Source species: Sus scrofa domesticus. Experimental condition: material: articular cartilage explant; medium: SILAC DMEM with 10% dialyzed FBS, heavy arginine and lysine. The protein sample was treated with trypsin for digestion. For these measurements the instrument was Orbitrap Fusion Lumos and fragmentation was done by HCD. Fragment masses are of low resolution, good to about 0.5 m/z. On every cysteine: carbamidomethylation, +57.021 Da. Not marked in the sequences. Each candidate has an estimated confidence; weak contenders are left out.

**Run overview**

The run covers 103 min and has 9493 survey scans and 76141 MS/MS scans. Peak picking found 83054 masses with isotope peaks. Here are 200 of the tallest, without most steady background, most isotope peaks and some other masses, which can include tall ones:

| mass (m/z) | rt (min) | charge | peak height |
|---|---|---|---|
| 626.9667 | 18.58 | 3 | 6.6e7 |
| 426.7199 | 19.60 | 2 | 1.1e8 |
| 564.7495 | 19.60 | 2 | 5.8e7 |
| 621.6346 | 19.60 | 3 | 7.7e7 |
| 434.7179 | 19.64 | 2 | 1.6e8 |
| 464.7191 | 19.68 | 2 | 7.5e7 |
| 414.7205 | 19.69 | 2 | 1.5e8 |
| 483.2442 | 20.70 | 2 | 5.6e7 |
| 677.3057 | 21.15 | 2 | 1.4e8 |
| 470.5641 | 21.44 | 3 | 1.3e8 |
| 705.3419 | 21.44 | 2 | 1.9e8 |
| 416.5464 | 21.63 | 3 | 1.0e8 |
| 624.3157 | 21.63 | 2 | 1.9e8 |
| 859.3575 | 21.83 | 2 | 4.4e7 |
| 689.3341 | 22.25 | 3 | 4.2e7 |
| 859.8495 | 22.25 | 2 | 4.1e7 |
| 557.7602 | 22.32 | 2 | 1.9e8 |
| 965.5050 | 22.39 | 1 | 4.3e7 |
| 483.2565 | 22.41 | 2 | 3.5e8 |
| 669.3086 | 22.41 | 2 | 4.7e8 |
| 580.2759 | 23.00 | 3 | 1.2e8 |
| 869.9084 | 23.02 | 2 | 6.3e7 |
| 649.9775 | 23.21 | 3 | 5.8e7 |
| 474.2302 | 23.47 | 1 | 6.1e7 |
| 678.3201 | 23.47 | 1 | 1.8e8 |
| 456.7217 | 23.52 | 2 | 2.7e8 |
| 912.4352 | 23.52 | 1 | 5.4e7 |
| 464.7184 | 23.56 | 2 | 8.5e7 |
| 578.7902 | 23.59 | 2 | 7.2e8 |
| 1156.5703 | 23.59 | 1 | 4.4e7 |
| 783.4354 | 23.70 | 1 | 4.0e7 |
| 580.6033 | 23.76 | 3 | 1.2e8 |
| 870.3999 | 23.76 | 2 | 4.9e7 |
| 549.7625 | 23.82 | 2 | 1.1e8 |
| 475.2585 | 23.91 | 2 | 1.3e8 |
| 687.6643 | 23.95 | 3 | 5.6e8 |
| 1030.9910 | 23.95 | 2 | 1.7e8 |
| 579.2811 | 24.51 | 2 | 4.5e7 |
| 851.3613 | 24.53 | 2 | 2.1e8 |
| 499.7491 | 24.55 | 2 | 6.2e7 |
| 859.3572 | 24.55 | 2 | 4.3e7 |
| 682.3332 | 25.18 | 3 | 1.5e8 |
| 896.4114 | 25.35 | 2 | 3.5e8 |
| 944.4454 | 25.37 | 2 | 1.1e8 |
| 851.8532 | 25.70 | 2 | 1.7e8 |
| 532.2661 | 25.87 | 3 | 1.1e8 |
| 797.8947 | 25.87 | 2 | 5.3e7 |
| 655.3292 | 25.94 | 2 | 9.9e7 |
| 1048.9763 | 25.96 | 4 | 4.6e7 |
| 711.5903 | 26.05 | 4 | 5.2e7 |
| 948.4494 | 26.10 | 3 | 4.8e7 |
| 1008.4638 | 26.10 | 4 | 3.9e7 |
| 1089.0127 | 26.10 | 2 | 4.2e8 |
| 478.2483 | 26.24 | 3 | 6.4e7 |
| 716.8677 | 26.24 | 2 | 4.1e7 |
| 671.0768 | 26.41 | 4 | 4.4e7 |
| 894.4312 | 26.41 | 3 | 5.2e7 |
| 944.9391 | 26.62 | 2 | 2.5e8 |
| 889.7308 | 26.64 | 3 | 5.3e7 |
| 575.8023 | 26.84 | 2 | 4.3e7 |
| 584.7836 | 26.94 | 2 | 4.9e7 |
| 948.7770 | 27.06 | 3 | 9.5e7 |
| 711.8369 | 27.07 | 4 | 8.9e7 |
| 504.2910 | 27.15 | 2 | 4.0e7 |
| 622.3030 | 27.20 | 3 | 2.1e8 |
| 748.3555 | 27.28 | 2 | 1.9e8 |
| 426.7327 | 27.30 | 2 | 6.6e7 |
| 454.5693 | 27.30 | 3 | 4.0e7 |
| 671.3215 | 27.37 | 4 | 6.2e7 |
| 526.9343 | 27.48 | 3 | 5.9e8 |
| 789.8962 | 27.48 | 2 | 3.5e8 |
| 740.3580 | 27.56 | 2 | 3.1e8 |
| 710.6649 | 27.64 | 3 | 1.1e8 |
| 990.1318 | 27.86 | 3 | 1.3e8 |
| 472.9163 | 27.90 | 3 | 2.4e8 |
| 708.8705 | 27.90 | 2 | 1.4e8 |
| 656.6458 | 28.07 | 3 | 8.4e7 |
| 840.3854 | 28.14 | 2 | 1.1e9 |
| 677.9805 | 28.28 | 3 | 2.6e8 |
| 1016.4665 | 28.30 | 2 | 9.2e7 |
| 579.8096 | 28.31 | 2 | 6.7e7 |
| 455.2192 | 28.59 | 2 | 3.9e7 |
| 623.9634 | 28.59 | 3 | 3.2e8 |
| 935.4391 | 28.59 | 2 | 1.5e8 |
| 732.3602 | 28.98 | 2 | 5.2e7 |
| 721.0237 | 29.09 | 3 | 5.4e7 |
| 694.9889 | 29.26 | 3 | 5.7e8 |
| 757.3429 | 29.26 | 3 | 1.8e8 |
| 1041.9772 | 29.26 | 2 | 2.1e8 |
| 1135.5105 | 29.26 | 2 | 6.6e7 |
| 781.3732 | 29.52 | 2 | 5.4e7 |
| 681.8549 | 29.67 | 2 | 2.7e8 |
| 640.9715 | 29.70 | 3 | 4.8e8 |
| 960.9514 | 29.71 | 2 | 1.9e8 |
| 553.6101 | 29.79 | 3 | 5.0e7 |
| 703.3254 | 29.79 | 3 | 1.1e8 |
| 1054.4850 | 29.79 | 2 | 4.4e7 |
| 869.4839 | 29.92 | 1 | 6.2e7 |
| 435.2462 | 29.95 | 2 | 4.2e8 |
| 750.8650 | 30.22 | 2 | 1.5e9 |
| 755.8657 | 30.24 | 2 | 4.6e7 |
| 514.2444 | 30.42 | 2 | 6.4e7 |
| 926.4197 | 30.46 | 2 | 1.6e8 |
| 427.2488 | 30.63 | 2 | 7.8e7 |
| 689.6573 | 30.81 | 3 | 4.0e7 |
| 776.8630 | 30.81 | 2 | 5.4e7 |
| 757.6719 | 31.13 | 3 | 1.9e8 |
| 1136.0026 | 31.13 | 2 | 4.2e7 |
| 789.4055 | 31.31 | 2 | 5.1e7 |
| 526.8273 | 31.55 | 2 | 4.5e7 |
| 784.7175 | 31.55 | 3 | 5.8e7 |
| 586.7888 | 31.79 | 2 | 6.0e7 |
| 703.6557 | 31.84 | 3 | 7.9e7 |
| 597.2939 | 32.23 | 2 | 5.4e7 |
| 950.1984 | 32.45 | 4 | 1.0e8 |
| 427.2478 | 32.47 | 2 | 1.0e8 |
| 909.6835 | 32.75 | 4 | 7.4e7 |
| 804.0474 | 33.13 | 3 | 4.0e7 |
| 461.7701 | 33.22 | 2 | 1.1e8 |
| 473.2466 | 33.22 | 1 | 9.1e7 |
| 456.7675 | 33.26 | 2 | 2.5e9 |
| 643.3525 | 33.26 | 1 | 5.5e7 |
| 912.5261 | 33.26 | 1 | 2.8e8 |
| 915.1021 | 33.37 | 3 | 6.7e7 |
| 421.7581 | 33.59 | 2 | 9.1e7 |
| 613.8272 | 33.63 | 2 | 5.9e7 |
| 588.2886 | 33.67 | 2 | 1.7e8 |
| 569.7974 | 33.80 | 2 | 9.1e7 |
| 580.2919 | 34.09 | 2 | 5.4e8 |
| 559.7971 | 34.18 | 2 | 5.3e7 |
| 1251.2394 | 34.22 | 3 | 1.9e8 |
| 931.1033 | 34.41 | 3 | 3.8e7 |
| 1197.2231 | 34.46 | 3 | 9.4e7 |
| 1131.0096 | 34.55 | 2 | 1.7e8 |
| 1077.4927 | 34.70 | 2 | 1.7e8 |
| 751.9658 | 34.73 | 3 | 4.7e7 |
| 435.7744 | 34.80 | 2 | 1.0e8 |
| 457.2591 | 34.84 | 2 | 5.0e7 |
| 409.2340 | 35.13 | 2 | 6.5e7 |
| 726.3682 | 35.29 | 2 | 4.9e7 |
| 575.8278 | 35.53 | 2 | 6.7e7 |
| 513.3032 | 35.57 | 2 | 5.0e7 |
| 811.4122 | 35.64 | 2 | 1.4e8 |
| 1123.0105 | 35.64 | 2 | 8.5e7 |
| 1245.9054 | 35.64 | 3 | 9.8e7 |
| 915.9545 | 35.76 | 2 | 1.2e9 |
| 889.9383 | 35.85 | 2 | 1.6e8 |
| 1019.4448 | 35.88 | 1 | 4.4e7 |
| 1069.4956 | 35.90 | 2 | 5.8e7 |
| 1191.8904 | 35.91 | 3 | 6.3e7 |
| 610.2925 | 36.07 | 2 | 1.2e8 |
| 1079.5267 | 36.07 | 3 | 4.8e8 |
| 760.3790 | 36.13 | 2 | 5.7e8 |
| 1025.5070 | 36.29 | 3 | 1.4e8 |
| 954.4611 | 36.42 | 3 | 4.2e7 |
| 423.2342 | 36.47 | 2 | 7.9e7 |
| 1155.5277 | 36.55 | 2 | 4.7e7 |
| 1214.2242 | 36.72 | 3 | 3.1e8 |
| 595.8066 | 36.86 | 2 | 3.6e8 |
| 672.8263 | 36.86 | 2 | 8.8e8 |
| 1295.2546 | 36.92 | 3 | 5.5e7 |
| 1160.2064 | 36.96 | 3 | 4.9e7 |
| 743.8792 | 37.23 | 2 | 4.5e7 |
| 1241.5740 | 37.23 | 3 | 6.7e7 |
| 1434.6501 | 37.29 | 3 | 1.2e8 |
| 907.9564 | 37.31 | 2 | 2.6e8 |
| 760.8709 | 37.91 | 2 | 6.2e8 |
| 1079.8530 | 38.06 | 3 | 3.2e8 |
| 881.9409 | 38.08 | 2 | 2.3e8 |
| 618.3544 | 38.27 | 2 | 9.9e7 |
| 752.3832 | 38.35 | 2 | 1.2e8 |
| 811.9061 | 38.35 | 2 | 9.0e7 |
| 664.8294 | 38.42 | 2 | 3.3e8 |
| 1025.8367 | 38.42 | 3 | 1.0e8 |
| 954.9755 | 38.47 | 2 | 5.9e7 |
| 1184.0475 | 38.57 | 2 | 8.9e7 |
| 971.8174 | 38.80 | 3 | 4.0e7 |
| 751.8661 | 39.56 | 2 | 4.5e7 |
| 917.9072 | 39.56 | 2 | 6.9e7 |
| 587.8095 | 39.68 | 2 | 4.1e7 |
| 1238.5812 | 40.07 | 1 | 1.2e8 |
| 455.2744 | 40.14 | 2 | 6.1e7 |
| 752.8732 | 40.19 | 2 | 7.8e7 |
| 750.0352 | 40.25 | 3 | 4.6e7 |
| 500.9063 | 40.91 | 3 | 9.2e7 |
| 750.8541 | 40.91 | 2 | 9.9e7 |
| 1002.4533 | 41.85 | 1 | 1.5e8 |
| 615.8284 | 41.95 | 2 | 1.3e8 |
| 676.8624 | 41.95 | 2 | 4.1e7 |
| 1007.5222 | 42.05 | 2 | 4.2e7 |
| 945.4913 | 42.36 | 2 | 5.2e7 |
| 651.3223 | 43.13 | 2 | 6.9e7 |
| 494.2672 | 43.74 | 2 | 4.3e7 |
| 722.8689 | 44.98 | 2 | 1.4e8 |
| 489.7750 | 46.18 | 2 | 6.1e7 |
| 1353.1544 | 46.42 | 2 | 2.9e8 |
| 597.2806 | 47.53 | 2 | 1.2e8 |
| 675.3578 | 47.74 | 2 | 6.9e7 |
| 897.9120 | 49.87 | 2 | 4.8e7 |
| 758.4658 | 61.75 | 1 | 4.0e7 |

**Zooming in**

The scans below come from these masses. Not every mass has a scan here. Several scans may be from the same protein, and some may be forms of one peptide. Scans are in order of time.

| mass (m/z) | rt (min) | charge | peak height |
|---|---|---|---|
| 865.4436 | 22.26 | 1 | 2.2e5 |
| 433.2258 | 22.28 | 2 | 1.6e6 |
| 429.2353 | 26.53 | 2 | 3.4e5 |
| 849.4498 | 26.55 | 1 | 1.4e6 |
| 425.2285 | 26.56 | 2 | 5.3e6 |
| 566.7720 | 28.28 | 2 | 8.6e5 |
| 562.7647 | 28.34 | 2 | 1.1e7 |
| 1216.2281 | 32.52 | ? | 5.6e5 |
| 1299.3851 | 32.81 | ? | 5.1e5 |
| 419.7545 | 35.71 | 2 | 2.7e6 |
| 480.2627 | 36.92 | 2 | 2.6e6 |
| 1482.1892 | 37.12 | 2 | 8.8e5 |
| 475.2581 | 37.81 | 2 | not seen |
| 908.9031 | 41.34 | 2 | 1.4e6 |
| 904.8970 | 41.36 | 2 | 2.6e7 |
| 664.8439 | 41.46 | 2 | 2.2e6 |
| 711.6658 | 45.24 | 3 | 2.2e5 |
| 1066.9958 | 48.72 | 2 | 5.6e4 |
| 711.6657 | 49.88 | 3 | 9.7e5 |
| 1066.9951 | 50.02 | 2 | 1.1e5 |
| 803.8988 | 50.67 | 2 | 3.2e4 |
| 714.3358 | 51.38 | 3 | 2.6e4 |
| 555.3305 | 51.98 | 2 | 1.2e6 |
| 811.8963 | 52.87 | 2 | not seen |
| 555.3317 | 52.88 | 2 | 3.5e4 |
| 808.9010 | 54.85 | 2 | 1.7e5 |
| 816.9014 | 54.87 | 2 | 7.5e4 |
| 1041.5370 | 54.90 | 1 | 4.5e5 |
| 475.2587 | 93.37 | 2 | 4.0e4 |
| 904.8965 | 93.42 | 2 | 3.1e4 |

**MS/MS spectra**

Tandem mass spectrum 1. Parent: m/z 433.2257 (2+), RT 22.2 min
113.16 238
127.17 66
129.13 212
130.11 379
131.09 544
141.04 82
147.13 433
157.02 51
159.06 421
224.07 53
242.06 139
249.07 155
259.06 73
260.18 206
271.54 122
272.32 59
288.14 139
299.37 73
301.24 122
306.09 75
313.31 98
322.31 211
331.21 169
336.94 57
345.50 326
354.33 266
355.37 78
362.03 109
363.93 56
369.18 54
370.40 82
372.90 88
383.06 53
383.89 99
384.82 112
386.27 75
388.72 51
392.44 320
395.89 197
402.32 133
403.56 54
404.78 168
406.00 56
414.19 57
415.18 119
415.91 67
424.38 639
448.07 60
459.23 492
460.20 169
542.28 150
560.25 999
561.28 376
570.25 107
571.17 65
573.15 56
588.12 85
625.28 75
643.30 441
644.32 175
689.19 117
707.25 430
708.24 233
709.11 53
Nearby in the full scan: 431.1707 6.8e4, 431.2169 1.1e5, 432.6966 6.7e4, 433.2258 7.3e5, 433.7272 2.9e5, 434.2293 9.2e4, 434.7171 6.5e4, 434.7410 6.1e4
Fragment annotation: [(129.13, "y1-H2O"), (131.09, "a2"), (141.04, "b2-H2O"), (147.13, "y1"), (159.06, "b2"), (260.18, "y2"), (288.14, "b3-H2O"), (306.09, "b3"), (331.21, "y3"), (354.33, "y7++"), (402.32, "y4"), (404.78, "y8++"), (424.38, "precursor-H2O++"), (459.23, "y5"), (460.20, "y5 isotope"), (542.28, "y6-H2O"), (560.25, "y6"), (561.28, "y6 isotope"), (707.25, "y7"), (708.24, "y7 isotope")]
Top candidate: GTM[Oxidation]TGAALK (prob. 99%)
Source protein: Matrilin-1 (MATN1, A0A4X1SK61)

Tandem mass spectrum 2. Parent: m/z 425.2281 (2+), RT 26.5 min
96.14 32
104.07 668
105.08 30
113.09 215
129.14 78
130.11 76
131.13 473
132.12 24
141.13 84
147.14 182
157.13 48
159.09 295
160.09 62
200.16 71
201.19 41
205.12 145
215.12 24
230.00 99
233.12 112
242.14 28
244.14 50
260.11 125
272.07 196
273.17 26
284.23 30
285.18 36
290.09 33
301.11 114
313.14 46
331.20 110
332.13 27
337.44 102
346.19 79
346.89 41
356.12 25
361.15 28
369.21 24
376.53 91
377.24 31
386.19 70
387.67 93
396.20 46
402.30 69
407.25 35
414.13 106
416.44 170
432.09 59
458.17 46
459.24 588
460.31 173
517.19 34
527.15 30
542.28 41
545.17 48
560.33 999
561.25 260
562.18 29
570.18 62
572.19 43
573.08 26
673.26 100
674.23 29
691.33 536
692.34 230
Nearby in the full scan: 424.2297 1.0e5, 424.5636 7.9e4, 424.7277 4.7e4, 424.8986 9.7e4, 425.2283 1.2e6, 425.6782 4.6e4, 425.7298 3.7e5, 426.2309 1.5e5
Relative to scan 1, the neutral mass is about 16.00 Da lighter. Recurring here: scan 1's b2, y1, y2, y3, y4, y5 and y6. Moved by the same mass, divided by the ion's charge: that scan's b3 to 290.09, y7 to 691.33, y7++ to 346.19.
Fragment annotation: [(104.07, "imm M"), (129.14, "y1-H2O"), (131.13, "a2"), (141.13, "b2-H2O"), (147.14, "y1"), (159.09, "b2"), (242.14, "y2-H2O"), (260.11, "y2"), (272.07, "b3-H2O"), (290.09, "b3"), (331.20, "y3"), (346.19, "y7++"), (402.30, "y4"), (416.44, "precursor-H2O++"), (459.24, "y5"), (460.31, "y5 isotope"), (542.28, "y6-H2O"), (560.33, "y6"), (561.25, "y6 isotope"), (572.19, "b7-H2O"), (691.33, "y7"), (692.34, "y7 isotope")]
Top candidate: GTMTGAALK (prob. 99%)
Source protein: Matrilin-1 (MATN1, A0A4X1SK61)

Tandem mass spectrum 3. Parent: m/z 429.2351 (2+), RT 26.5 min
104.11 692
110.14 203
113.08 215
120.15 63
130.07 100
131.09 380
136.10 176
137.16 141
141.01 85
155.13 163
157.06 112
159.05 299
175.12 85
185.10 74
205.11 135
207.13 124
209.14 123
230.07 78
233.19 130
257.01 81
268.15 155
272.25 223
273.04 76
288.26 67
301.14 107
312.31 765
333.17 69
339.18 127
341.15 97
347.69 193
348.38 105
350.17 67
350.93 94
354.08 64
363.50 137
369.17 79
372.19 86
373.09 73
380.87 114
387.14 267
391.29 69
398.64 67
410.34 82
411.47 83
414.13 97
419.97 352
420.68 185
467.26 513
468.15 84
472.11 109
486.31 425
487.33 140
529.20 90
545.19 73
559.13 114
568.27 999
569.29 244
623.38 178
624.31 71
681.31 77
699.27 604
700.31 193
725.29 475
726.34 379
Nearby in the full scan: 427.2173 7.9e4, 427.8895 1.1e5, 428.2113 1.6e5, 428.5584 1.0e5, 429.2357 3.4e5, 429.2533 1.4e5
Against scan 2, the neutral mass is about 8.01 Da heavier. Shared peaks include that scan's b2. Moved by the same mass: that scan's y1 to 155.13, y2 to 268.15, y3 to 339.18, y4 to 410.34, y5 to 467.26.
Fragment annotation: [(104.11, "imm M"), (131.09, "a2"), (141.01, "b2-H2O"), (155.13, "y1"), (159.05, "b2"), (268.15, "y2"), (339.18, "y3"), (350.17, "y7++"), (391.29, "b4"), (410.34, "y4"), (419.97, "precursor-H2O++"), (467.26, "y5"), (468.15, "y5 isotope"), (568.27, "y6"), (569.29, "y6 isotope"), (681.31, "y7-H2O"), (699.27, "y7"), (700.31, "y7 isotope")]
Top candidate: GTMTGAALK[Label:13C(6)15N(2)] (prob. 99%)
Source protein: Matrilin-1 (MATN1, A0A4X1SK61)

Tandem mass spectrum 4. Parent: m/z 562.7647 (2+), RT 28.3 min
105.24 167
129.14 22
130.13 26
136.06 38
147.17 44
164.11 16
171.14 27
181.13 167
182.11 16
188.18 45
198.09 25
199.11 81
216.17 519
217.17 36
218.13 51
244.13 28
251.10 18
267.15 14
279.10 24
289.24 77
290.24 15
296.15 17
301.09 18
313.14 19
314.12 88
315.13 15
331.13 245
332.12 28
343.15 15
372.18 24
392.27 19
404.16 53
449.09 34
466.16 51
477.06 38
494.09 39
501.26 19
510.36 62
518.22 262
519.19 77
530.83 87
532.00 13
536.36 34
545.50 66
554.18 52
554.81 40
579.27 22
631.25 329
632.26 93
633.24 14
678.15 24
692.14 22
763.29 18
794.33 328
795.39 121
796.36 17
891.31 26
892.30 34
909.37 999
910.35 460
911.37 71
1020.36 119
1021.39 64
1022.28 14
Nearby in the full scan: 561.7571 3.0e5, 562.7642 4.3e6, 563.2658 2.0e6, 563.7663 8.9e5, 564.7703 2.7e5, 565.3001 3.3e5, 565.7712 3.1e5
Fragment annotation: [(129.14, "y1-H2O"), (130.13, "y1-NH3"), (136.06, "imm Y"), (147.17, "y1"), (188.18, "a2"), (198.09, "b2-H2O"), (199.11, "b2-NH3"), (216.17, "b2"), (218.13, "y2"), (289.24, "y3"), (314.12, "b3-NH3"), (331.13, "b3"), (404.16, "y4"), (466.16, "a4"), (477.06, "b4-NH3"), (494.09, "b4"), (518.22, "y5"), (579.27, "a5"), (631.25, "y6"), (632.26, "y6 isotope"), (794.33, "y7"), (795.39, "y7 isotope"), (891.31, "y8-H2O"), (892.30, "y8-NH3"), (909.37, "y8"), (910.35, "y8 isotope"), (1020.36, "y9-NH3"), (1021.39, "y9-NH3 isotope")]
Top candidate: SQDYINDAAK (prob. 99%)
Source protein: Matrilin-1 (MATN1, A0A4X1SK61)

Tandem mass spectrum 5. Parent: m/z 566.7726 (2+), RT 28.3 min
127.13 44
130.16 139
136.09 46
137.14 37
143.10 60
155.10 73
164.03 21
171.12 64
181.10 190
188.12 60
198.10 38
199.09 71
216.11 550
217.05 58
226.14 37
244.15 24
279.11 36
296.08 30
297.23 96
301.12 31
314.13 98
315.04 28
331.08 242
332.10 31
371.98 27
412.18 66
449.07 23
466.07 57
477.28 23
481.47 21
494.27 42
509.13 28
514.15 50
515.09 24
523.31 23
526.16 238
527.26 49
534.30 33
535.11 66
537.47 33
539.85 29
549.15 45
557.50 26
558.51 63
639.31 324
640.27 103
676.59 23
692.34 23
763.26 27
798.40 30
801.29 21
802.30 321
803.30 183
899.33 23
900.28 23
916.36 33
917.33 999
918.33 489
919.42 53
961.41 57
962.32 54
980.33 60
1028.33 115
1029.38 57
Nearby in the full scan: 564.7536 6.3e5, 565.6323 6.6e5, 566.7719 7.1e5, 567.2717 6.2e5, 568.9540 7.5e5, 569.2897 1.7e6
Relative to scan 4, the neutral mass is about 8.02 Da heavier. Shared peaks include scan 4's b2, b3 and b4. Shifted by that mass: scan 4's y1 to 155.10, y2 to 226.14, y3 to 297.23, y4 to 412.18, y5 to 526.16.
Fragment annotation: [(136.09, "imm Y"), (155.10, "y1"), (188.12, "a2"), (198.10, "b2-H2O"), (199.09, "b2-NH3"), (216.11, "b2"), (226.14, "y2"), (279.11, "y3-H2O"), (297.23, "y3"), (314.13, "b3-NH3"), (331.08, "b3"), (412.18, "y4"), (466.07, "a4"), (494.27, "b4"), (509.13, "y5-NH3"), (526.16, "y5"), (527.26, "y5 isotope"), (639.31, "y6"), (640.27, "y6 isotope"), (802.30, "y7"), (803.30, "y7 isotope"), (899.33, "y8-H2O"), (917.33, "y8"), (918.33, "y8 isotope"), (961.41, "b9-NH3"), (1028.33, "y9-NH3"), (1029.38, "y9-NH3 isotope")]
Top candidate: SQDYINDAAK[Label:13C(6)15N(2)] (prob. 99%)
Source protein: Matrilin-1 (MATN1, A0A4X1SK61)

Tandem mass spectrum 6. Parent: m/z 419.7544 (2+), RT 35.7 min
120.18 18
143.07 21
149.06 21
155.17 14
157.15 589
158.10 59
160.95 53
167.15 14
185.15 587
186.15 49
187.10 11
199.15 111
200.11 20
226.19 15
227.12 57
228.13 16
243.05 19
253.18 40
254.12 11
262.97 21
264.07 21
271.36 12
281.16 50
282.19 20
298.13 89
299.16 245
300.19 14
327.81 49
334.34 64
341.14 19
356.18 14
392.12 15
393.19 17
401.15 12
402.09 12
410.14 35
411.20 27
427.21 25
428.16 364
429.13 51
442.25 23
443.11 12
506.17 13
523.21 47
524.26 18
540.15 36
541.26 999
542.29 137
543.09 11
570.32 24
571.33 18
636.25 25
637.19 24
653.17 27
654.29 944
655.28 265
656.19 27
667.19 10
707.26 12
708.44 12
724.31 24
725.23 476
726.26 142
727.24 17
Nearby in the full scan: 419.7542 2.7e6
Fragment annotation: [(157.15, "a2"), (185.15, "y1 or b2"), (298.13, "b3"), (299.16, "y2"), (410.14, "y3-H2O"), (428.16, "y3"), (429.13, "y3 isotope"), (523.21, "y4-H2O"), (540.15, "b5"), (541.26, "y4"), (542.29, "y4 isotope"), (654.29, "y5"), (655.28, "y5 isotope"), (725.23, "y6"), (726.26, "y6 isotope")]
Top candidate: LAILENR[Label:13C(6)15N(4)] (prob. 99%)
Source protein: Matrilin-1 (MATN1, A0A4X1SK61)

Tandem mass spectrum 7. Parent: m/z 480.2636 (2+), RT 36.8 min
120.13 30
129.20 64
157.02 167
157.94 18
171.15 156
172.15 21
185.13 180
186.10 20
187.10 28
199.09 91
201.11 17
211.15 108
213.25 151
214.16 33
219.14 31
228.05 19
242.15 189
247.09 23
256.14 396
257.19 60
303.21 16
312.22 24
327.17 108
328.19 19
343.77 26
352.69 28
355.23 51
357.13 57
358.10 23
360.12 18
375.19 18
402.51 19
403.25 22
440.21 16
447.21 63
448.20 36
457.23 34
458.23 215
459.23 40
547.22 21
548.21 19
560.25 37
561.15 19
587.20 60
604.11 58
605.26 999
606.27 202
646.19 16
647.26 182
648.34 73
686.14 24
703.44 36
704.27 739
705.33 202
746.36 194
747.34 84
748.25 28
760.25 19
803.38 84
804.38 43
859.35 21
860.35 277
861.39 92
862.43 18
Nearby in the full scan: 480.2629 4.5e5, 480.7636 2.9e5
Fragment annotation: [(120.13, "imm F"), (129.20, "a2"), (157.02, "b2"), (185.13, "y1"), (242.15, "y2"), (256.14, "b3"), (327.17, "a4"), (352.69, "y6++"), (355.23, "b4"), (357.13, "y3"), (440.21, "y4-H2O"), (458.23, "y4"), (459.23, "y4 isotope"), (587.20, "y5-H2O"), (605.26, "y5"), (606.27, "y5 isotope"), (704.27, "y6"), (705.33, "y6 isotope"), (803.38, "y7"), (804.38, "y7 isotope"), (860.35, "y8"), (861.39, "y8 isotope")]
Top candidate: VGVVFTDGR[Label:13C(6)15N(4)] (prob. 99%)
Source protein: Matrilin-1 (MATN1, A0A4X1SK61)

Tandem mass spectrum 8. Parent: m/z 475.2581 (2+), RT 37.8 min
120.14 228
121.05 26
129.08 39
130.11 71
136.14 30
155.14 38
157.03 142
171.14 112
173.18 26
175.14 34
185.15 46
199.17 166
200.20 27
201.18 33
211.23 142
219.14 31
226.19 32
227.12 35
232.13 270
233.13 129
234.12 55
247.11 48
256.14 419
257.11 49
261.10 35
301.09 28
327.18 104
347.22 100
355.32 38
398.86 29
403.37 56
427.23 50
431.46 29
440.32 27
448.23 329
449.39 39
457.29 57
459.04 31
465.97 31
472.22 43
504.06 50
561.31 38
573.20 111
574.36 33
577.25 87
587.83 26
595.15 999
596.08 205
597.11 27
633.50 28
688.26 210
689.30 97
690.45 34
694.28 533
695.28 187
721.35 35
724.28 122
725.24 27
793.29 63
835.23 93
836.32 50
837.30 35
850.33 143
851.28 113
Against scan 7, this peptide measures about 10.01 Da lighter. The peaks in common include that scan's b2, b3 and b4. Moved by the same mass: that scan's y1 to 175.14, y2 to 232.13, y3 to 347.22, y4 to 448.23, y5 to 595.15.
Fragment annotation: [(120.14, "imm F"), (129.08, "a2"), (157.03, "b2"), (175.14, "y1"), (232.13, "y2"), (256.14, "b3"), (327.18, "a4"), (347.22, "y3"), (355.32, "b4"), (448.23, "y4"), (449.39, "y4 isotope"), (577.25, "y5-H2O"), (595.15, "y5"), (596.08, "y5 isotope"), (694.28, "y6"), (695.28, "y6 isotope"), (793.29, "y7"), (850.33, "y8")]
Top candidate: VGVVFTDGR (prob. 99%)
Source protein: Matrilin-1 (MATN1, A0A4X1SK61)

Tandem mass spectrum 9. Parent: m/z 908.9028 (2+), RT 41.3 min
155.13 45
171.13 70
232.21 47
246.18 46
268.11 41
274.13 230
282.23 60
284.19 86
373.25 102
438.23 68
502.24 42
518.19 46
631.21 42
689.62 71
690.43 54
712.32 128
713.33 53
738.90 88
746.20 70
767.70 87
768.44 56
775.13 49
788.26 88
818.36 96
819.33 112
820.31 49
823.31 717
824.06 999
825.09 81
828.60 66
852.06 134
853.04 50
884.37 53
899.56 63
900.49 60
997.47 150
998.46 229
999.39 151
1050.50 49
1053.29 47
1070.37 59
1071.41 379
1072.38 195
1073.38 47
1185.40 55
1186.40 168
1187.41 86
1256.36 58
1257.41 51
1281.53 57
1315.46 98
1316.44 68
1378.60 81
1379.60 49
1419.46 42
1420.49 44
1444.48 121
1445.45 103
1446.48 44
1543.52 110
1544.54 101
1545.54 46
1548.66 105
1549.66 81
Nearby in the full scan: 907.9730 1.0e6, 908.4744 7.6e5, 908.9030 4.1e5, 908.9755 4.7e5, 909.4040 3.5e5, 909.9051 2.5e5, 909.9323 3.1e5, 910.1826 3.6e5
Fragment annotation: [(155.13, "y1"), (246.18, "a2"), (274.13, "b2"), (373.25, "b3"), (502.24, "b4"), (631.21, "b5"), (746.20, "b6"), (1071.41, "y9"), (1072.38, "y9 isotope"), (1186.40, "y10"), (1187.41, "y10 isotope"), (1315.46, "y11"), (1316.44, "y11 isotope"), (1444.48, "y12"), (1445.45, "y12 isotope"), (1543.52, "y13"), (1544.54, "y13 isotope")]
Top candidate: ICVEEDPCACESIVK[Label:13C(6)15N(2)] (prob. 99%)
Source protein: Matrilin-1 (MATN1, A0A4X1SK61)

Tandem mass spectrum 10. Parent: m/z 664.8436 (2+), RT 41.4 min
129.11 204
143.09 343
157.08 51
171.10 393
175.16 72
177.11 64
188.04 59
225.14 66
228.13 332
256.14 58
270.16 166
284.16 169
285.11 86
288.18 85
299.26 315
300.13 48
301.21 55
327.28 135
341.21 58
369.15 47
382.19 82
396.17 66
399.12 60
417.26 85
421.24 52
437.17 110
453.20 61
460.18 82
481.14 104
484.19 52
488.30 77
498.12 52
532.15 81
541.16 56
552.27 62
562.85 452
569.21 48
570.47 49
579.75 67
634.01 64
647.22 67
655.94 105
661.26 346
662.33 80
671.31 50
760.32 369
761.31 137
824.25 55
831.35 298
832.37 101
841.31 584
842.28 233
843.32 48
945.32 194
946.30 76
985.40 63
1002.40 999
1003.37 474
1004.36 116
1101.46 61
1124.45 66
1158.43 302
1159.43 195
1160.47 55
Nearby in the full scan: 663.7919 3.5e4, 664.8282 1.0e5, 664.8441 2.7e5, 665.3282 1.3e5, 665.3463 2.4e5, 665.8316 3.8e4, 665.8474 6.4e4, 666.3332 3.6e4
Fragment annotation: [(143.09, "a2"), (157.08, "y1-H2O"), (171.10, "b2"), (175.16, "y1"), (228.13, "b3"), (270.16, "y2-H2O"), (288.18, "y2"), (327.28, "b4"), (399.12, "y3-H2O"), (417.26, "y3"), (481.14, "b6-NH3"), (498.12, "b6"), (532.15, "y4"), (541.16, "a7"), (552.27, "b7-NH3"), (569.21, "b7"), (579.75, "y11++"), (655.94, "precursor-H2O++"), (661.26, "y5"), (662.33, "y5 isotope"), (760.32, "y6"), (761.31, "y6 isotope"), (831.35, "y7"), (832.37, "y7 isotope"), (945.32, "y8"), (946.30, "y8 isotope"), (985.40, "y9-NH3"), (1002.40, "y9"), (1003.37, "y9 isotope"), (1101.46, "y10"), (1158.43, "y11"), (1159.43, "y11 isotope")]
Top candidate: AVGVGNAVEDELR (prob. 99%)
Source protein: Matrilin-1 (MATN1, A0A4X1SK61)

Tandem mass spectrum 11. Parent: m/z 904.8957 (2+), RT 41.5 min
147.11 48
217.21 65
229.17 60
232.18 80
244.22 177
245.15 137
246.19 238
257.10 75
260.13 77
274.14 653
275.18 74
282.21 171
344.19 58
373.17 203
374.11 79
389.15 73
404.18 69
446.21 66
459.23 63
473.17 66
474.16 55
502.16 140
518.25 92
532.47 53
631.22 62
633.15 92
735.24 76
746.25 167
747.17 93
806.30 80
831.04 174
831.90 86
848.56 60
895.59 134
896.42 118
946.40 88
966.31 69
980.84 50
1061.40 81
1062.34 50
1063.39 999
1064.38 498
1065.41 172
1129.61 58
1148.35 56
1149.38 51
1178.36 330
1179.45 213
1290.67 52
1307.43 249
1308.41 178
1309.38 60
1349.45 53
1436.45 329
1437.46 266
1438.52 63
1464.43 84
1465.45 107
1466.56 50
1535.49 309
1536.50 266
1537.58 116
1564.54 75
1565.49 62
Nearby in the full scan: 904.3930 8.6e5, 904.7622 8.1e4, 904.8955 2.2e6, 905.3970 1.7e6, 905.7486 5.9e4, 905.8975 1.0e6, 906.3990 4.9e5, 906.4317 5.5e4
Against scan 9, this peptide measures about 8.01 Da lighter. Shared peaks include scan 9's b2, b3, b4, b5 and b6. Shifted by that mass: scan 9's y1 to 147.11, y9 to 1063.39, y10 to 1178.36, y11 to 1307.43, y12 to 1436.45.
Fragment annotation: [(147.11, "y1"), (229.17, "y2-NH3"), (246.19, "y2"), (257.10, "b2-NH3"), (274.14, "b2"), (373.17, "b3"), (446.21, "y4"), (502.16, "b4"), (532.47, "y9++"), (631.22, "b5"), (735.24, "y6"), (746.25, "b6"), (747.17, "b6 isotope"), (806.30, "y7"), (848.56, "y14++"), (895.59, "precursor-H2O++"), (966.31, "y8"), (1063.39, "y9"), (1064.38, "y9 isotope"), (1178.36, "y10"), (1179.45, "y10 isotope"), (1307.43, "y11"), (1308.41, "y11 isotope"), (1436.45, "y12"), (1437.46, "y12 isotope"), (1535.49, "y13"), (1536.50, "y13 isotope")]
Top candidate: ICVEEDPCACESIVK (prob. 99%)
Source protein: Matrilin-1 (MATN1, A0A4X1SK61)

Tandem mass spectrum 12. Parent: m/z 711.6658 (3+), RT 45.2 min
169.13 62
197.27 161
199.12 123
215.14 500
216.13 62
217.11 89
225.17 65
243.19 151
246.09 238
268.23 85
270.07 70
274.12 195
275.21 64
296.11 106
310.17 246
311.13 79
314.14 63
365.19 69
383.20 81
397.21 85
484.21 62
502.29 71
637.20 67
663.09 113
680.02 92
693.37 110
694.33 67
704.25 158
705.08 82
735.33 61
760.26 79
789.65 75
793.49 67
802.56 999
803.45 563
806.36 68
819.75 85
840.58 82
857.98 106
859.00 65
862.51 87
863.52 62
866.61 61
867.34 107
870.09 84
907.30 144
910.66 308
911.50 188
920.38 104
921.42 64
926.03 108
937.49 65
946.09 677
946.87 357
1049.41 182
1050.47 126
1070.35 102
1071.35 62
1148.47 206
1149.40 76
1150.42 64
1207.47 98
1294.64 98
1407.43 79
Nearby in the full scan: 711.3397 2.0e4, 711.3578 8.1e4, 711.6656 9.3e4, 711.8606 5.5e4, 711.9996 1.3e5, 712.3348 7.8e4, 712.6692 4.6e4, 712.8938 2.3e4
Fragment annotation: [(215.14, "a2"), (225.17, "b2-H2O"), (243.19, "b2"), (296.11, "b3-H2O"), (310.17, "y2"), (314.14, "b3"), (383.20, "b4-H2O"), (502.29, "a5"), (704.25, "y11++"), (760.26, "y6"), (793.49, "y13-H2O++"), (802.56, "y13++"), (819.75, "b14++"), (857.98, "y14-H2O++"), (867.34, "y14++"), (907.30, "y7"), (910.66, "y15++"), (946.09, "y16++"), (1070.35, "y8"), (1071.35, "y8 isotope"), (1207.47, "y9"), (1407.43, "y11")]
Top candidate: EIASEPVAEHYFYTADYK (prob. 99%)
Source protein: Matrilin-1 (MATN1, A0A4X1SK61)

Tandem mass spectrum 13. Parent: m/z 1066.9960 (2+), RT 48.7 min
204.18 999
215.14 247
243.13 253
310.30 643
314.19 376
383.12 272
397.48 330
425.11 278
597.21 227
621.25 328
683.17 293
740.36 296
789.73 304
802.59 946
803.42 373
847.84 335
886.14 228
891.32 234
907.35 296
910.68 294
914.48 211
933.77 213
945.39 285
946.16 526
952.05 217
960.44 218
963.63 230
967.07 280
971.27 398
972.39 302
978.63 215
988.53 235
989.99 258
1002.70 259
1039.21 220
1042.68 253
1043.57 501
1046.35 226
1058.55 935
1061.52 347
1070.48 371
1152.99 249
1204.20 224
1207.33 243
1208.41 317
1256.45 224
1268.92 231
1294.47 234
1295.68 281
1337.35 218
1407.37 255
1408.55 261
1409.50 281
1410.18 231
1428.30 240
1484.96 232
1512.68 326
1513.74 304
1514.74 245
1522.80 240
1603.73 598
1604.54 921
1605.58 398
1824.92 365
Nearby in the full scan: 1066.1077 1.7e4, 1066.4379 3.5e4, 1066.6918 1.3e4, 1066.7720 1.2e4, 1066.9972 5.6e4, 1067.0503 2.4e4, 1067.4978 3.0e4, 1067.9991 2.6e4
Same neutral mass as scan 12, in a different charge state, but 4 min later. Shared peaks include that scan's b2, b3, y2, y7, y8, y13++, y15++ and y16++.
Fragment annotation: [(215.14, "a2"), (243.13, "b2"), (310.30, "y2"), (314.19, "b3"), (383.12, "b4-H2O"), (425.11, "y3"), (597.21, "y5"), (802.59, "y13++"), (907.35, "y7"), (910.68, "y15++"), (946.16, "y16++"), (1002.70, "y17++"), (1070.48, "y8"), (1603.73, "y13")]
Top candidate: EIASEPVAEHYFYTADYK (prob. 99%)
Source protein: Matrilin-1 (MATN1, A0A4X1SK61)

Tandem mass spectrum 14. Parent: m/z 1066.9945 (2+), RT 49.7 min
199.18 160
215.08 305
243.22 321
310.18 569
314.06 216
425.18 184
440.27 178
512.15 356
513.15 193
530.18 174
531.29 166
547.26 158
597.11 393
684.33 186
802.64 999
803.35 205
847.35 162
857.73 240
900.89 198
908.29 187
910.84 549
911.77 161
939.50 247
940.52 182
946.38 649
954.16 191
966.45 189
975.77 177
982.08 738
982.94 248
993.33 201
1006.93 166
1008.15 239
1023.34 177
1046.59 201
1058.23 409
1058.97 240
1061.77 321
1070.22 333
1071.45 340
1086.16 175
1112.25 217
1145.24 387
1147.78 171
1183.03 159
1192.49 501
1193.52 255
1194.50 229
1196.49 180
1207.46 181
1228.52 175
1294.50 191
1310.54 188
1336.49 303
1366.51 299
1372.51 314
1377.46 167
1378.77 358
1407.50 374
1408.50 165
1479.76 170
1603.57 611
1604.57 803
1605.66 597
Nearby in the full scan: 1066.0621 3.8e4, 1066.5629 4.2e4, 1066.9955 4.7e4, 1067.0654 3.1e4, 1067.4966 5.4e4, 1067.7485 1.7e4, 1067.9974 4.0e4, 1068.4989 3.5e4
Same neutral mass as scan 12, at another charge, but 5 min later. Shared peaks include that scan's b3, y2, y8, y9, y11, y13++, y15++ and y16++.
Fragment annotation: [(215.08, "a2"), (243.22, "b2"), (310.18, "y2"), (314.06, "b3"), (425.18, "y3"), (512.15, "b5-H2O"), (530.18, "b5"), (597.11, "y5"), (802.64, "y13++"), (908.29, "b9-H2O"), (910.84, "y15++"), (946.38, "y16++"), (1058.23, "precursor-H2O++"), (1070.22, "y8"), (1207.46, "y9"), (1336.49, "y10"), (1407.50, "y11"), (1408.50, "y11 isotope"), (1603.57, "y13")]
Top candidate: EIASEPVAEHYFYTADYK (prob. 99%)
Source protein: Matrilin-1 (MATN1, A0A4X1SK61)

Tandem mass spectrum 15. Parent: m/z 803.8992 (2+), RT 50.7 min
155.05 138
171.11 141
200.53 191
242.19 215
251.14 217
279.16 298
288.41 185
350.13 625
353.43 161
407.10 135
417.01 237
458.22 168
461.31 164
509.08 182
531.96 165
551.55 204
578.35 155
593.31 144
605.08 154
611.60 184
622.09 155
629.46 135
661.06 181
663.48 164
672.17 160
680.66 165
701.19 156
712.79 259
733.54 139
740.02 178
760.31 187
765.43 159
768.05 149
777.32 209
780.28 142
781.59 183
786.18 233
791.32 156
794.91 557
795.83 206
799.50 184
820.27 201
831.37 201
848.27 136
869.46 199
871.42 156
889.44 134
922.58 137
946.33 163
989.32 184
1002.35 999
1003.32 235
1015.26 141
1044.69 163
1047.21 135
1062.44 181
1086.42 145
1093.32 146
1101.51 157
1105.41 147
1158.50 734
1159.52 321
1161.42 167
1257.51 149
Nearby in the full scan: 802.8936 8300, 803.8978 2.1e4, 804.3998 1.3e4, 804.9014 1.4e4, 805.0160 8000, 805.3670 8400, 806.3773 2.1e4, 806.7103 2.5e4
Compared with scan 10, the neutral mass is about 278.11 Da heavier. Shared peaks include scan 10's y3, y5, y6, y7, y9, y10 and y11. Moved by the same mass: that scan's b4 to 605.08 (b6 here).
Fragment annotation: [(251.14, "a2"), (279.16, "b2"), (350.13, "b3"), (417.01, "y3"), (605.08, "b6"), (629.46, "y12++"), (661.06, "y5"), (760.31, "y6"), (794.91, "precursor-H2O++"), (831.37, "y7"), (946.33, "b10"), (1002.35, "y9"), (1003.32, "y9 isotope"), (1101.51, "y10"), (1158.50, "y11"), (1159.52, "y11 isotope"), (1257.51, "y12")]
Top candidate: MFAVGVGNAVEDELR (prob. 99%)
Source protein: Matrilin-1 (MATN1, A0A4X1SK61)

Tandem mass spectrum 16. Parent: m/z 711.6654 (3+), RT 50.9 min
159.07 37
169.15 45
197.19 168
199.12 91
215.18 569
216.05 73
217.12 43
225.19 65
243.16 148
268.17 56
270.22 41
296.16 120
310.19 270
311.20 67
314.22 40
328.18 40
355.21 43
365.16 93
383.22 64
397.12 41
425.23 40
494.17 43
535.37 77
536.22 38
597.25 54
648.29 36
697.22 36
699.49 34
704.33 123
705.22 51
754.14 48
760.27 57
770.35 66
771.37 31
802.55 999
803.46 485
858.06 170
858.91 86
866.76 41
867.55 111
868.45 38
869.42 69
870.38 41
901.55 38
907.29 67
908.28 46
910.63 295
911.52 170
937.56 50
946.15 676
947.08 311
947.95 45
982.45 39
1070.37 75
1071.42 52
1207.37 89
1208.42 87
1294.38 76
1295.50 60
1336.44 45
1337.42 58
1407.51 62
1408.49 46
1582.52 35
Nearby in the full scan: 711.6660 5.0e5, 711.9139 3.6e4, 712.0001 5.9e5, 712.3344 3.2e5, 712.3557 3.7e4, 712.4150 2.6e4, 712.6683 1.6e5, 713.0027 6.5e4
The same neutral mass as scan 14, at another charge. Shared peaks include scan 14's y5, y8, y9, y10, y11, y13++, y15++ and y16++.
Fragment annotation: [(215.18, "a2"), (243.16, "b2"), (296.16, "b3-H2O"), (310.19, "y2"), (314.22, "b3"), (383.22, "b4-H2O"), (425.23, "y3"), (597.25, "y5"), (704.33, "y11++"), (760.27, "y6"), (802.55, "y13++"), (858.06, "y14-H2O++"), (866.76, "y14++"), (907.29, "y7"), (908.28, "y7 isotope"), (910.63, "y15++"), (946.15, "y16++"), (1070.37, "y8"), (1071.42, "y8 isotope"), (1207.37, "y9"), (1336.44, "y10"), (1407.51, "y11"), (1408.49, "y11 isotope")]
Top candidate: EIASEPVAEHYFYTADYK (prob. 99%)
Source protein: Matrilin-1 (MATN1, A0A4X1SK61)

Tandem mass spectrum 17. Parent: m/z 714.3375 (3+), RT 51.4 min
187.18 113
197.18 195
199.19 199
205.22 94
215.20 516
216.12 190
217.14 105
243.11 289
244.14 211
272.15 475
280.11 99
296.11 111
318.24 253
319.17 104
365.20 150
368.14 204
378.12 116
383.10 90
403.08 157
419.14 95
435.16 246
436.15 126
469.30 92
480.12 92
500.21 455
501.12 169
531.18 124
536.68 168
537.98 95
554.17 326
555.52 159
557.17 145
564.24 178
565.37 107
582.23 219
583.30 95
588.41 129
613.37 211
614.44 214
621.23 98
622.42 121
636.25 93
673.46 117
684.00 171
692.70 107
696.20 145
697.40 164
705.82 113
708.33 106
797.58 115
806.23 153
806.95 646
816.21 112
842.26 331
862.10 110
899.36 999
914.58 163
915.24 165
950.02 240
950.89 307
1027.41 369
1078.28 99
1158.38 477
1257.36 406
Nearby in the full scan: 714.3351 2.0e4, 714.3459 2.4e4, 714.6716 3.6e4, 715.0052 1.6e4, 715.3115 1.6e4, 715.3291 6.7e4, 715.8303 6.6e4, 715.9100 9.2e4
Relative to scan 13, the neutral mass is about 8.01 Da heavier. Shared peaks include that scan's b2. Shifted by that mass, divided by the ion's charge: scan 13's y2 to 318.24, y7 to 915.24, y15++ to 914.58, y16++ to 950.02.
Fragment annotation: [(215.20, "a2"), (243.11, "b2"), (296.11, "b3-H2O"), (318.24, "y2"), (383.10, "b4-H2O"), (797.58, "b8 or y13-H2O++"), (914.58, "y15++"), (915.24, "y7"), (950.02, "y16++")]
Top candidate: EIASEPVAEHYFYTADYK[Label:13C(6)15N(2)] (prob. 99%)
Source protein: Matrilin-1 (MATN1, A0A4X1SK61)

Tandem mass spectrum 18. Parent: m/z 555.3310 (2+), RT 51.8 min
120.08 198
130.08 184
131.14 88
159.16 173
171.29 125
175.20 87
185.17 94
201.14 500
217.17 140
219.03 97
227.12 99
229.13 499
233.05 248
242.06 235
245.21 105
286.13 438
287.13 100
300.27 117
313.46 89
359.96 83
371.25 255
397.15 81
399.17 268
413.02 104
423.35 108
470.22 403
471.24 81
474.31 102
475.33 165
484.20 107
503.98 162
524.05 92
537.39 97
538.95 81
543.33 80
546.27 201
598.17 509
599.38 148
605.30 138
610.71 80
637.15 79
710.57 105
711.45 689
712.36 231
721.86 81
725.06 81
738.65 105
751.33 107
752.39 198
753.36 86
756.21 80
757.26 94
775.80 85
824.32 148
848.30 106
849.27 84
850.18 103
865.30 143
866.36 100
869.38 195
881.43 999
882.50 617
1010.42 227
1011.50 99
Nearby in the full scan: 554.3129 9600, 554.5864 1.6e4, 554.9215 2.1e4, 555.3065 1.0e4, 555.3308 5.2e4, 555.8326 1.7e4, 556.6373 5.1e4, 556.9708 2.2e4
Fragment annotation: [(185.17, "y1"), (201.14, "a2"), (229.13, "b2"), (286.13, "y2 or b3"), (371.25, "a4"), (399.17, "b4 or y3"), (470.22, "y4"), (471.24, "y4 isotope"), (546.27, "precursor-H2O++"), (598.17, "y5"), (711.45, "y6"), (712.36, "y6 isotope"), (824.32, "b8 or y7"), (881.43, "y8"), (882.50, "y8 isotope"), (1010.42, "y9"), (1011.50, "y9 isotope")]
Top candidate: VEGLLQALTR[Label:13C(6)15N(4)] (prob. 99%)
Source protein: Matrilin-1 (MATN1, A0A4X1SK61)

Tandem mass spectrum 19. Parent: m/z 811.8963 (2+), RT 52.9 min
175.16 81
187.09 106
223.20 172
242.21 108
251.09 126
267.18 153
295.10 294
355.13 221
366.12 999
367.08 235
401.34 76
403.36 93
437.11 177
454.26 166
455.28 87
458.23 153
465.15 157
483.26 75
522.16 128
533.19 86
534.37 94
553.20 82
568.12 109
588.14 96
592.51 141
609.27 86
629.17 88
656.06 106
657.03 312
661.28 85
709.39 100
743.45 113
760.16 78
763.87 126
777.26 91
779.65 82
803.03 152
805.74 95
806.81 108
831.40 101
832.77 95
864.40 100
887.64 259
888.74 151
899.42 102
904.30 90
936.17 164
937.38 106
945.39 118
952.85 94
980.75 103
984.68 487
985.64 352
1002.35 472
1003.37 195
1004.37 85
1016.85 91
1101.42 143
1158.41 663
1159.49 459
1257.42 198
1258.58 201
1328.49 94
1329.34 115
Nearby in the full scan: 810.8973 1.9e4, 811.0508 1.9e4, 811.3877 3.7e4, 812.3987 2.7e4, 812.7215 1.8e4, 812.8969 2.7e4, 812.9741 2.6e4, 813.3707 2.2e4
Relative to scan 15, the neutral mass is about 15.99 Da heavier. The peaks in common include scan 15's y5, y6, y7, y9, y10, y11, y12 and y12++. Shifted by that mass: scan 15's b2 to 295.10, b3 to 366.12.
Fragment annotation: [(175.16, "y1"), (267.18, "a2"), (295.10, "b2"), (366.12, "b3"), (367.08, "b3 isotope"), (437.11, "a4"), (465.15, "b4"), (522.16, "b5"), (629.17, "y12++"), (661.28, "y5"), (760.16, "y6"), (803.03, "precursor-H2O++"), (831.40, "y7"), (945.39, "y8"), (1002.35, "y9"), (1003.37, "y9 isotope"), (1101.42, "y10"), (1158.41, "y11"), (1159.49, "y11 isotope"), (1257.42, "y12"), (1328.49, "y13")]
Top candidate: M[Oxidation]FAVGVGNAVEDELR (prob. 99%)
Source protein: Matrilin-1 (MATN1, A0A4X1SK61)

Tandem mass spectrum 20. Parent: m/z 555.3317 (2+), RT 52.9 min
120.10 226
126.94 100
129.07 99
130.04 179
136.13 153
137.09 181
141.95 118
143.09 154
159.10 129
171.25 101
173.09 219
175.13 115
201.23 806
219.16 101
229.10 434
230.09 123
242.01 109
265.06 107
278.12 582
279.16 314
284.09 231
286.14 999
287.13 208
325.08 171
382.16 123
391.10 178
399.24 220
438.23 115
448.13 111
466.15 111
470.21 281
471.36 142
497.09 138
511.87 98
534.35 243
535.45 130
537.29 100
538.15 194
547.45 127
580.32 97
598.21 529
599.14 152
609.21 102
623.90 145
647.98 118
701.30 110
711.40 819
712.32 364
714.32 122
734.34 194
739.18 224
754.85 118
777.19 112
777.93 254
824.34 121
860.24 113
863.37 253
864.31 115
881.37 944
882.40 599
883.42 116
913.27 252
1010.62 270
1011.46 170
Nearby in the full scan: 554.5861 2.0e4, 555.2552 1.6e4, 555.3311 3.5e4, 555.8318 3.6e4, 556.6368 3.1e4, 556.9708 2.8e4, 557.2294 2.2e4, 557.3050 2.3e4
Same precursor as scan 18. Shared peaks include scan 18's b2, y4, y5, y6, y8 and y9.
Fragment annotation: [(201.23, "a2"), (229.10, "b2"), (286.14, "y2 or b3"), (399.24, "b4 or y3"), (470.21, "y4"), (580.32, "y5-H2O"), (598.21, "y5"), (599.14, "y5 isotope"), (711.40, "y6"), (712.32, "y6 isotope"), (881.37, "y8"), (882.40, "y8 isotope"), (1010.62, "y9"), (1011.46, "y9 isotope")]
Top candidate: VEGLLQALTR[Label:13C(6)15N(4)] (prob. 99%)
Source protein: Matrilin-1 (MATN1, A0A4X1SK61)

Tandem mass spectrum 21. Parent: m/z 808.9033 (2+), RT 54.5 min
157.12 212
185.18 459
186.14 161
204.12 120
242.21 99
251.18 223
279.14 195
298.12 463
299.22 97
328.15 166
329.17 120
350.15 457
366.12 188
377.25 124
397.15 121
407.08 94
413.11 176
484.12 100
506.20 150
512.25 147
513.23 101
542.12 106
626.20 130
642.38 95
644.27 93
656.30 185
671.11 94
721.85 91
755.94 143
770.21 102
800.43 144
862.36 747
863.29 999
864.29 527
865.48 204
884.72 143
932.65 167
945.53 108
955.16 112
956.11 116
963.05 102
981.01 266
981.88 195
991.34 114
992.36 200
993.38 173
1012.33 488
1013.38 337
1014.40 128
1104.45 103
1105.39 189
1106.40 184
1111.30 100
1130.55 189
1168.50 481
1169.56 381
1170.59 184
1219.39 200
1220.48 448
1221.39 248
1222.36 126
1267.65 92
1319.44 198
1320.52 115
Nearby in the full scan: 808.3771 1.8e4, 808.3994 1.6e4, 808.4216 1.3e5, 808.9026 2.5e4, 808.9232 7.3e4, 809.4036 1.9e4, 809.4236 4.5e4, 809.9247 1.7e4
Against scan 15, the neutral mass is about 10.01 Da heavier. The peaks in common include scan 15's b2 and b3. Shifted by that mass: scan 15's y5 to 671.11, y6 to 770.21, y9 to 1012.33, y10 to 1111.30, y11 to 1168.50.
Fragment annotation: [(185.18, "y1"), (251.18, "a2"), (279.14, "b2"), (298.12, "y2"), (350.15, "b3"), (506.20, "b5"), (542.12, "y4"), (644.27, "b7-H2O"), (671.11, "y5"), (770.21, "y6"), (955.16, "y8"), (1012.33, "y9"), (1013.38, "y9 isotope"), (1111.30, "y10"), (1168.50, "y11"), (1169.56, "y11 isotope"), (1267.65, "y12"), (1319.44, "b13"), (1320.52, "b13 isotope")]
Top candidate: MFAVGVGNAVEDELR[Label:13C(6)15N(4)] (prob. 98%)
Source protein: Matrilin-1 (MATN1, A0A4X1SK61)

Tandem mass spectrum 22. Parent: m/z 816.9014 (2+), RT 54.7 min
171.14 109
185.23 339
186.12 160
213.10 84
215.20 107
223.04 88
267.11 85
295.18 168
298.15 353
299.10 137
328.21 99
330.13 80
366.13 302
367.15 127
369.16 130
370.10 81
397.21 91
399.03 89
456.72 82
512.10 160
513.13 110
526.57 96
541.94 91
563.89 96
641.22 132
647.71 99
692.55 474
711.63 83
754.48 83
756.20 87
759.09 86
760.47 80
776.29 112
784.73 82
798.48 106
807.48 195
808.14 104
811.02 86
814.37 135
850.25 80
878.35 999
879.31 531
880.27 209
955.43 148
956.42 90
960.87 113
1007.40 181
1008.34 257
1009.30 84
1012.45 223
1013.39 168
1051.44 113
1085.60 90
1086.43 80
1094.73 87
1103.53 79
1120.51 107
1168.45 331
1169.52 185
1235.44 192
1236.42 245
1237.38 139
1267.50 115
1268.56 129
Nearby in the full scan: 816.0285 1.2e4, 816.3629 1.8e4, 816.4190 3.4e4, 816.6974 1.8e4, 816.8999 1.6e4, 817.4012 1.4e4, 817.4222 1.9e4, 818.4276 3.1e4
Against scan 19, this peptide measures about 10.01 Da heavier. The peaks in common include that scan's b2 and b3. Shifted by that mass: that scan's y1 to 185.23, y8 to 955.43, y9 to 1012.45, y11 to 1168.45, y12 to 1267.50.
Fragment annotation: [(185.23, "y1"), (267.11, "a2"), (295.18, "b2"), (298.15, "y2"), (366.13, "b3"), (808.14, "precursor-H2O++"), (955.43, "y8"), (956.42, "y8 isotope"), (1012.45, "y9"), (1013.39, "y9 isotope"), (1168.45, "y11"), (1169.52, "y11 isotope"), (1267.50, "y12")]
Top candidate: M[Oxidation]FAVGVGNAVEDELR[Label:13C(6)15N(4)] (prob. 98%)
Source protein: Matrilin-1 (MATN1, A0A4X1SK61)

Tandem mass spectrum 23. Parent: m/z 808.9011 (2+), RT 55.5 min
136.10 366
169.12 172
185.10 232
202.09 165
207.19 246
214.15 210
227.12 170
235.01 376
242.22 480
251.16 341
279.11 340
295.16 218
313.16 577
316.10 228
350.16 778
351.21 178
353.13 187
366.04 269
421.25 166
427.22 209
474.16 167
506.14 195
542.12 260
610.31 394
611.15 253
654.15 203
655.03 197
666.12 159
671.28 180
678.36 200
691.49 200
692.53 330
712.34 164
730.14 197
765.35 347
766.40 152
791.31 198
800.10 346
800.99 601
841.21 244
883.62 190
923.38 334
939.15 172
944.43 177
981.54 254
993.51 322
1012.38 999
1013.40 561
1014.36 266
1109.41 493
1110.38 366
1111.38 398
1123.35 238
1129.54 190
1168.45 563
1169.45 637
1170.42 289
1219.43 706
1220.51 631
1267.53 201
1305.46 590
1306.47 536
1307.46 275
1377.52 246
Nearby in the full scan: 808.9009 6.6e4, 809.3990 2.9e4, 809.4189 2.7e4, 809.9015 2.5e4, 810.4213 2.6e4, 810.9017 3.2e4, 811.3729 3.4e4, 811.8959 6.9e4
The same precursor as scan 21. Recurring here: scan 21's b5, y1, y4, y5, y9, y10, y11 and y12.
Fragment annotation: [(185.10, "y1"), (251.16, "a2"), (279.11, "b2"), (350.16, "b3"), (351.21, "b3 isotope"), (421.25, "y7++ or a4"), (427.22, "y3"), (506.14, "b5"), (542.12, "y4"), (654.15, "y5-NH3"), (671.28, "y5"), (800.10, "precursor-H2O++"), (841.21, "y7"), (1012.38, "y9"), (1013.40, "y9 isotope"), (1111.38, "y10"), (1168.45, "y11"), (1267.53, "y12")]
Top candidate: MFAVGVGNAVEDELR[Label:13C(6)15N(4)] (prob. 99%)
Source protein: Matrilin-1 (MATN1, A0A4X1SK61)

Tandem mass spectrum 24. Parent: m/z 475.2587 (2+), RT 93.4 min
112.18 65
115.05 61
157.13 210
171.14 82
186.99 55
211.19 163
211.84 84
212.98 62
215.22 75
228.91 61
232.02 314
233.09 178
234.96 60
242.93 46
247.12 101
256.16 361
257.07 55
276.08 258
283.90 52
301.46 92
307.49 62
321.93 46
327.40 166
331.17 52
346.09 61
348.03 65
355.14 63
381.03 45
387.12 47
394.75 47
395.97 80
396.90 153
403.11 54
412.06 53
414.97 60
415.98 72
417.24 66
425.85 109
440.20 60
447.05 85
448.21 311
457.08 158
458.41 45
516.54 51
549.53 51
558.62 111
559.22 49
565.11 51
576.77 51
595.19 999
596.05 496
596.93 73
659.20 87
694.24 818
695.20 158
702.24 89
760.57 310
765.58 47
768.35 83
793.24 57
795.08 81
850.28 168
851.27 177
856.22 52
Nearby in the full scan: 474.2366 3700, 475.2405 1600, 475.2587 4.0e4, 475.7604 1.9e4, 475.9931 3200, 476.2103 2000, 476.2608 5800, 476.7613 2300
The same precursor as scan 8, but 56 min later. The peaks in common include scan 8's b3, b4, y2, y4, y5, y6, y7 and y8.
Fragment annotation: [(157.13, "b2"), (232.02, "y2"), (256.16, "b3"), (355.14, "b4"), (425.85, "y8++"), (448.21, "y4"), (595.19, "y5"), (596.05, "y5 isotope"), (694.24, "y6"), (695.20, "y6 isotope"), (793.24, "y7"), (850.28, "y8")]
Top candidate: VGVVFTDGR (prob. 99%)
Source protein: Matrilin-1 (MATN1, A0A4X1SK61)

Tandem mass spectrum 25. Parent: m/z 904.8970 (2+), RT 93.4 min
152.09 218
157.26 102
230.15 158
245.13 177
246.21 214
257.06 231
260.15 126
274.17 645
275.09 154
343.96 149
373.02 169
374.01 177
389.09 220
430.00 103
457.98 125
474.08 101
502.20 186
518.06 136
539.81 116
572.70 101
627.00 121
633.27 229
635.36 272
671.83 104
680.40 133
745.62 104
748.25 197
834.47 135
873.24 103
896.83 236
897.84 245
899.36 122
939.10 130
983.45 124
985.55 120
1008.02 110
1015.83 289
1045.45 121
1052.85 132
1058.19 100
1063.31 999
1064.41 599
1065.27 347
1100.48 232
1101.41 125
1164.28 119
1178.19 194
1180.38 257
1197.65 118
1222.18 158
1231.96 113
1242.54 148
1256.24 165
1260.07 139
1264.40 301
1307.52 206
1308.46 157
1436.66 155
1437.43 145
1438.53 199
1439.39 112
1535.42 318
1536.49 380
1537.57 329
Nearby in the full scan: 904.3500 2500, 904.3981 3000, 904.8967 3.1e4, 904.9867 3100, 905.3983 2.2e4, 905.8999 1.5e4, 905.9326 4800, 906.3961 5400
The same precursor as scan 11, but 52 min later. The peaks in common include that scan's b2, b3, b4, y2, y9, y11, y12 and y13.
Fragment annotation: [(246.21, "y2"), (274.17, "b2"), (373.02, "b3"), (474.08, "a4"), (502.20, "b4"), (1045.45, "y9-H2O"), (1063.31, "y9"), (1064.41, "y9 isotope"), (1307.52, "y11"), (1308.46, "y11 isotope"), (1436.66, "y12"), (1535.42, "y13"), (1536.49, "y13 isotope")]
Top candidate: ICVEEDPCACESIVK (prob. 90%)
Source protein: Matrilin-1 (MATN1, A0A4X1SK61)

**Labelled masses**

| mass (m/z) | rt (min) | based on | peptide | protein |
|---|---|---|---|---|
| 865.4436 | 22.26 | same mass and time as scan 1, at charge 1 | GTM[Oxidation]TGAALK | MATN1 |
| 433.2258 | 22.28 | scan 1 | GTM[Oxidation]TGAALK | MATN1 |
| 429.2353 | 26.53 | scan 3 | GTMTGAALK[Label:13C(6)15N(2)] | MATN1 |
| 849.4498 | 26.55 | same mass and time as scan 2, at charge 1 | GTMTGAALK | MATN1 |
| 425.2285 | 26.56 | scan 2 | GTMTGAALK | MATN1 |
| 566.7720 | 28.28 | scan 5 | SQDYINDAAK[Label:13C(6)15N(2)] | MATN1 |
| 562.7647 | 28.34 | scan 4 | SQDYINDAAK | MATN1 |
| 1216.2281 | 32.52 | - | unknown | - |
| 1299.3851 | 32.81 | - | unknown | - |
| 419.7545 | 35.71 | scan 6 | LAILENR[Label:13C(6)15N(4)] | MATN1 |
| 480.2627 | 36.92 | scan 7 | VGVVFTDGR[Label:13C(6)15N(4)] | MATN1 |
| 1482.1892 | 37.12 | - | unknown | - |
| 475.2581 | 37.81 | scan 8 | VGVVFTDGR | MATN1 |
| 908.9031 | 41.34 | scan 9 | ICVEEDPCACESIVK[Label:13C(6)15N(2)] | MATN1 |
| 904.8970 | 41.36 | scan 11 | ICVEEDPCACESIVK | MATN1 |
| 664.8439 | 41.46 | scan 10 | AVGVGNAVEDELR | MATN1 |
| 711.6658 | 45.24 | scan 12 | EIASEPVAEHYFYTADYK | MATN1 |
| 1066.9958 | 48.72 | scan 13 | EIASEPVAEHYFYTADYK | MATN1 |
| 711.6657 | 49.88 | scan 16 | EIASEPVAEHYFYTADYK | MATN1 |
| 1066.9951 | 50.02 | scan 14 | EIASEPVAEHYFYTADYK | MATN1 |
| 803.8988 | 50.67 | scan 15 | MFAVGVGNAVEDELR | MATN1 |
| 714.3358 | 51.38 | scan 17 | EIASEPVAEHYFYTADYK[Label:13C(6)15N(2)] | MATN1 |
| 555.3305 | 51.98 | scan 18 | VEGLLQALTR[Label:13C(6)15N(4)] | MATN1 |
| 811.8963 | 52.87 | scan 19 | M[Oxidation]FAVGVGNAVEDELR | MATN1 |
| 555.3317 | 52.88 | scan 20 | VEGLLQALTR[Label:13C(6)15N(4)] | MATN1 |
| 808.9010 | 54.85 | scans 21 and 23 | MFAVGVGNAVEDELR[Label:13C(6)15N(4)] | MATN1 |
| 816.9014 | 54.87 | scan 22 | M[Oxidation]FAVGVGNAVEDELR[Label:13C(6)15N(4)] | MATN1 |
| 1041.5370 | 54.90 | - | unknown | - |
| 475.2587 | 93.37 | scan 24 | VGVVFTDGR | MATN1 |
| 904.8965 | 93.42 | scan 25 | ICVEEDPCACESIVK | MATN1 |

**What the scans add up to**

- Scans 1, 2, 3, 4, 5, 6, 7, 8, 9, 10, 11, 12, 13, 14, 15, 16, 17, 18, 19, 20, 21, 22, 23, 24 and 25: 9 peptides of Matrilin-1 (MATN1, A0A4X1SK61). These scans cover residues 351-359, 379-397, 406-438, 451-465, 470-479 and 488-494 of its 496 residues.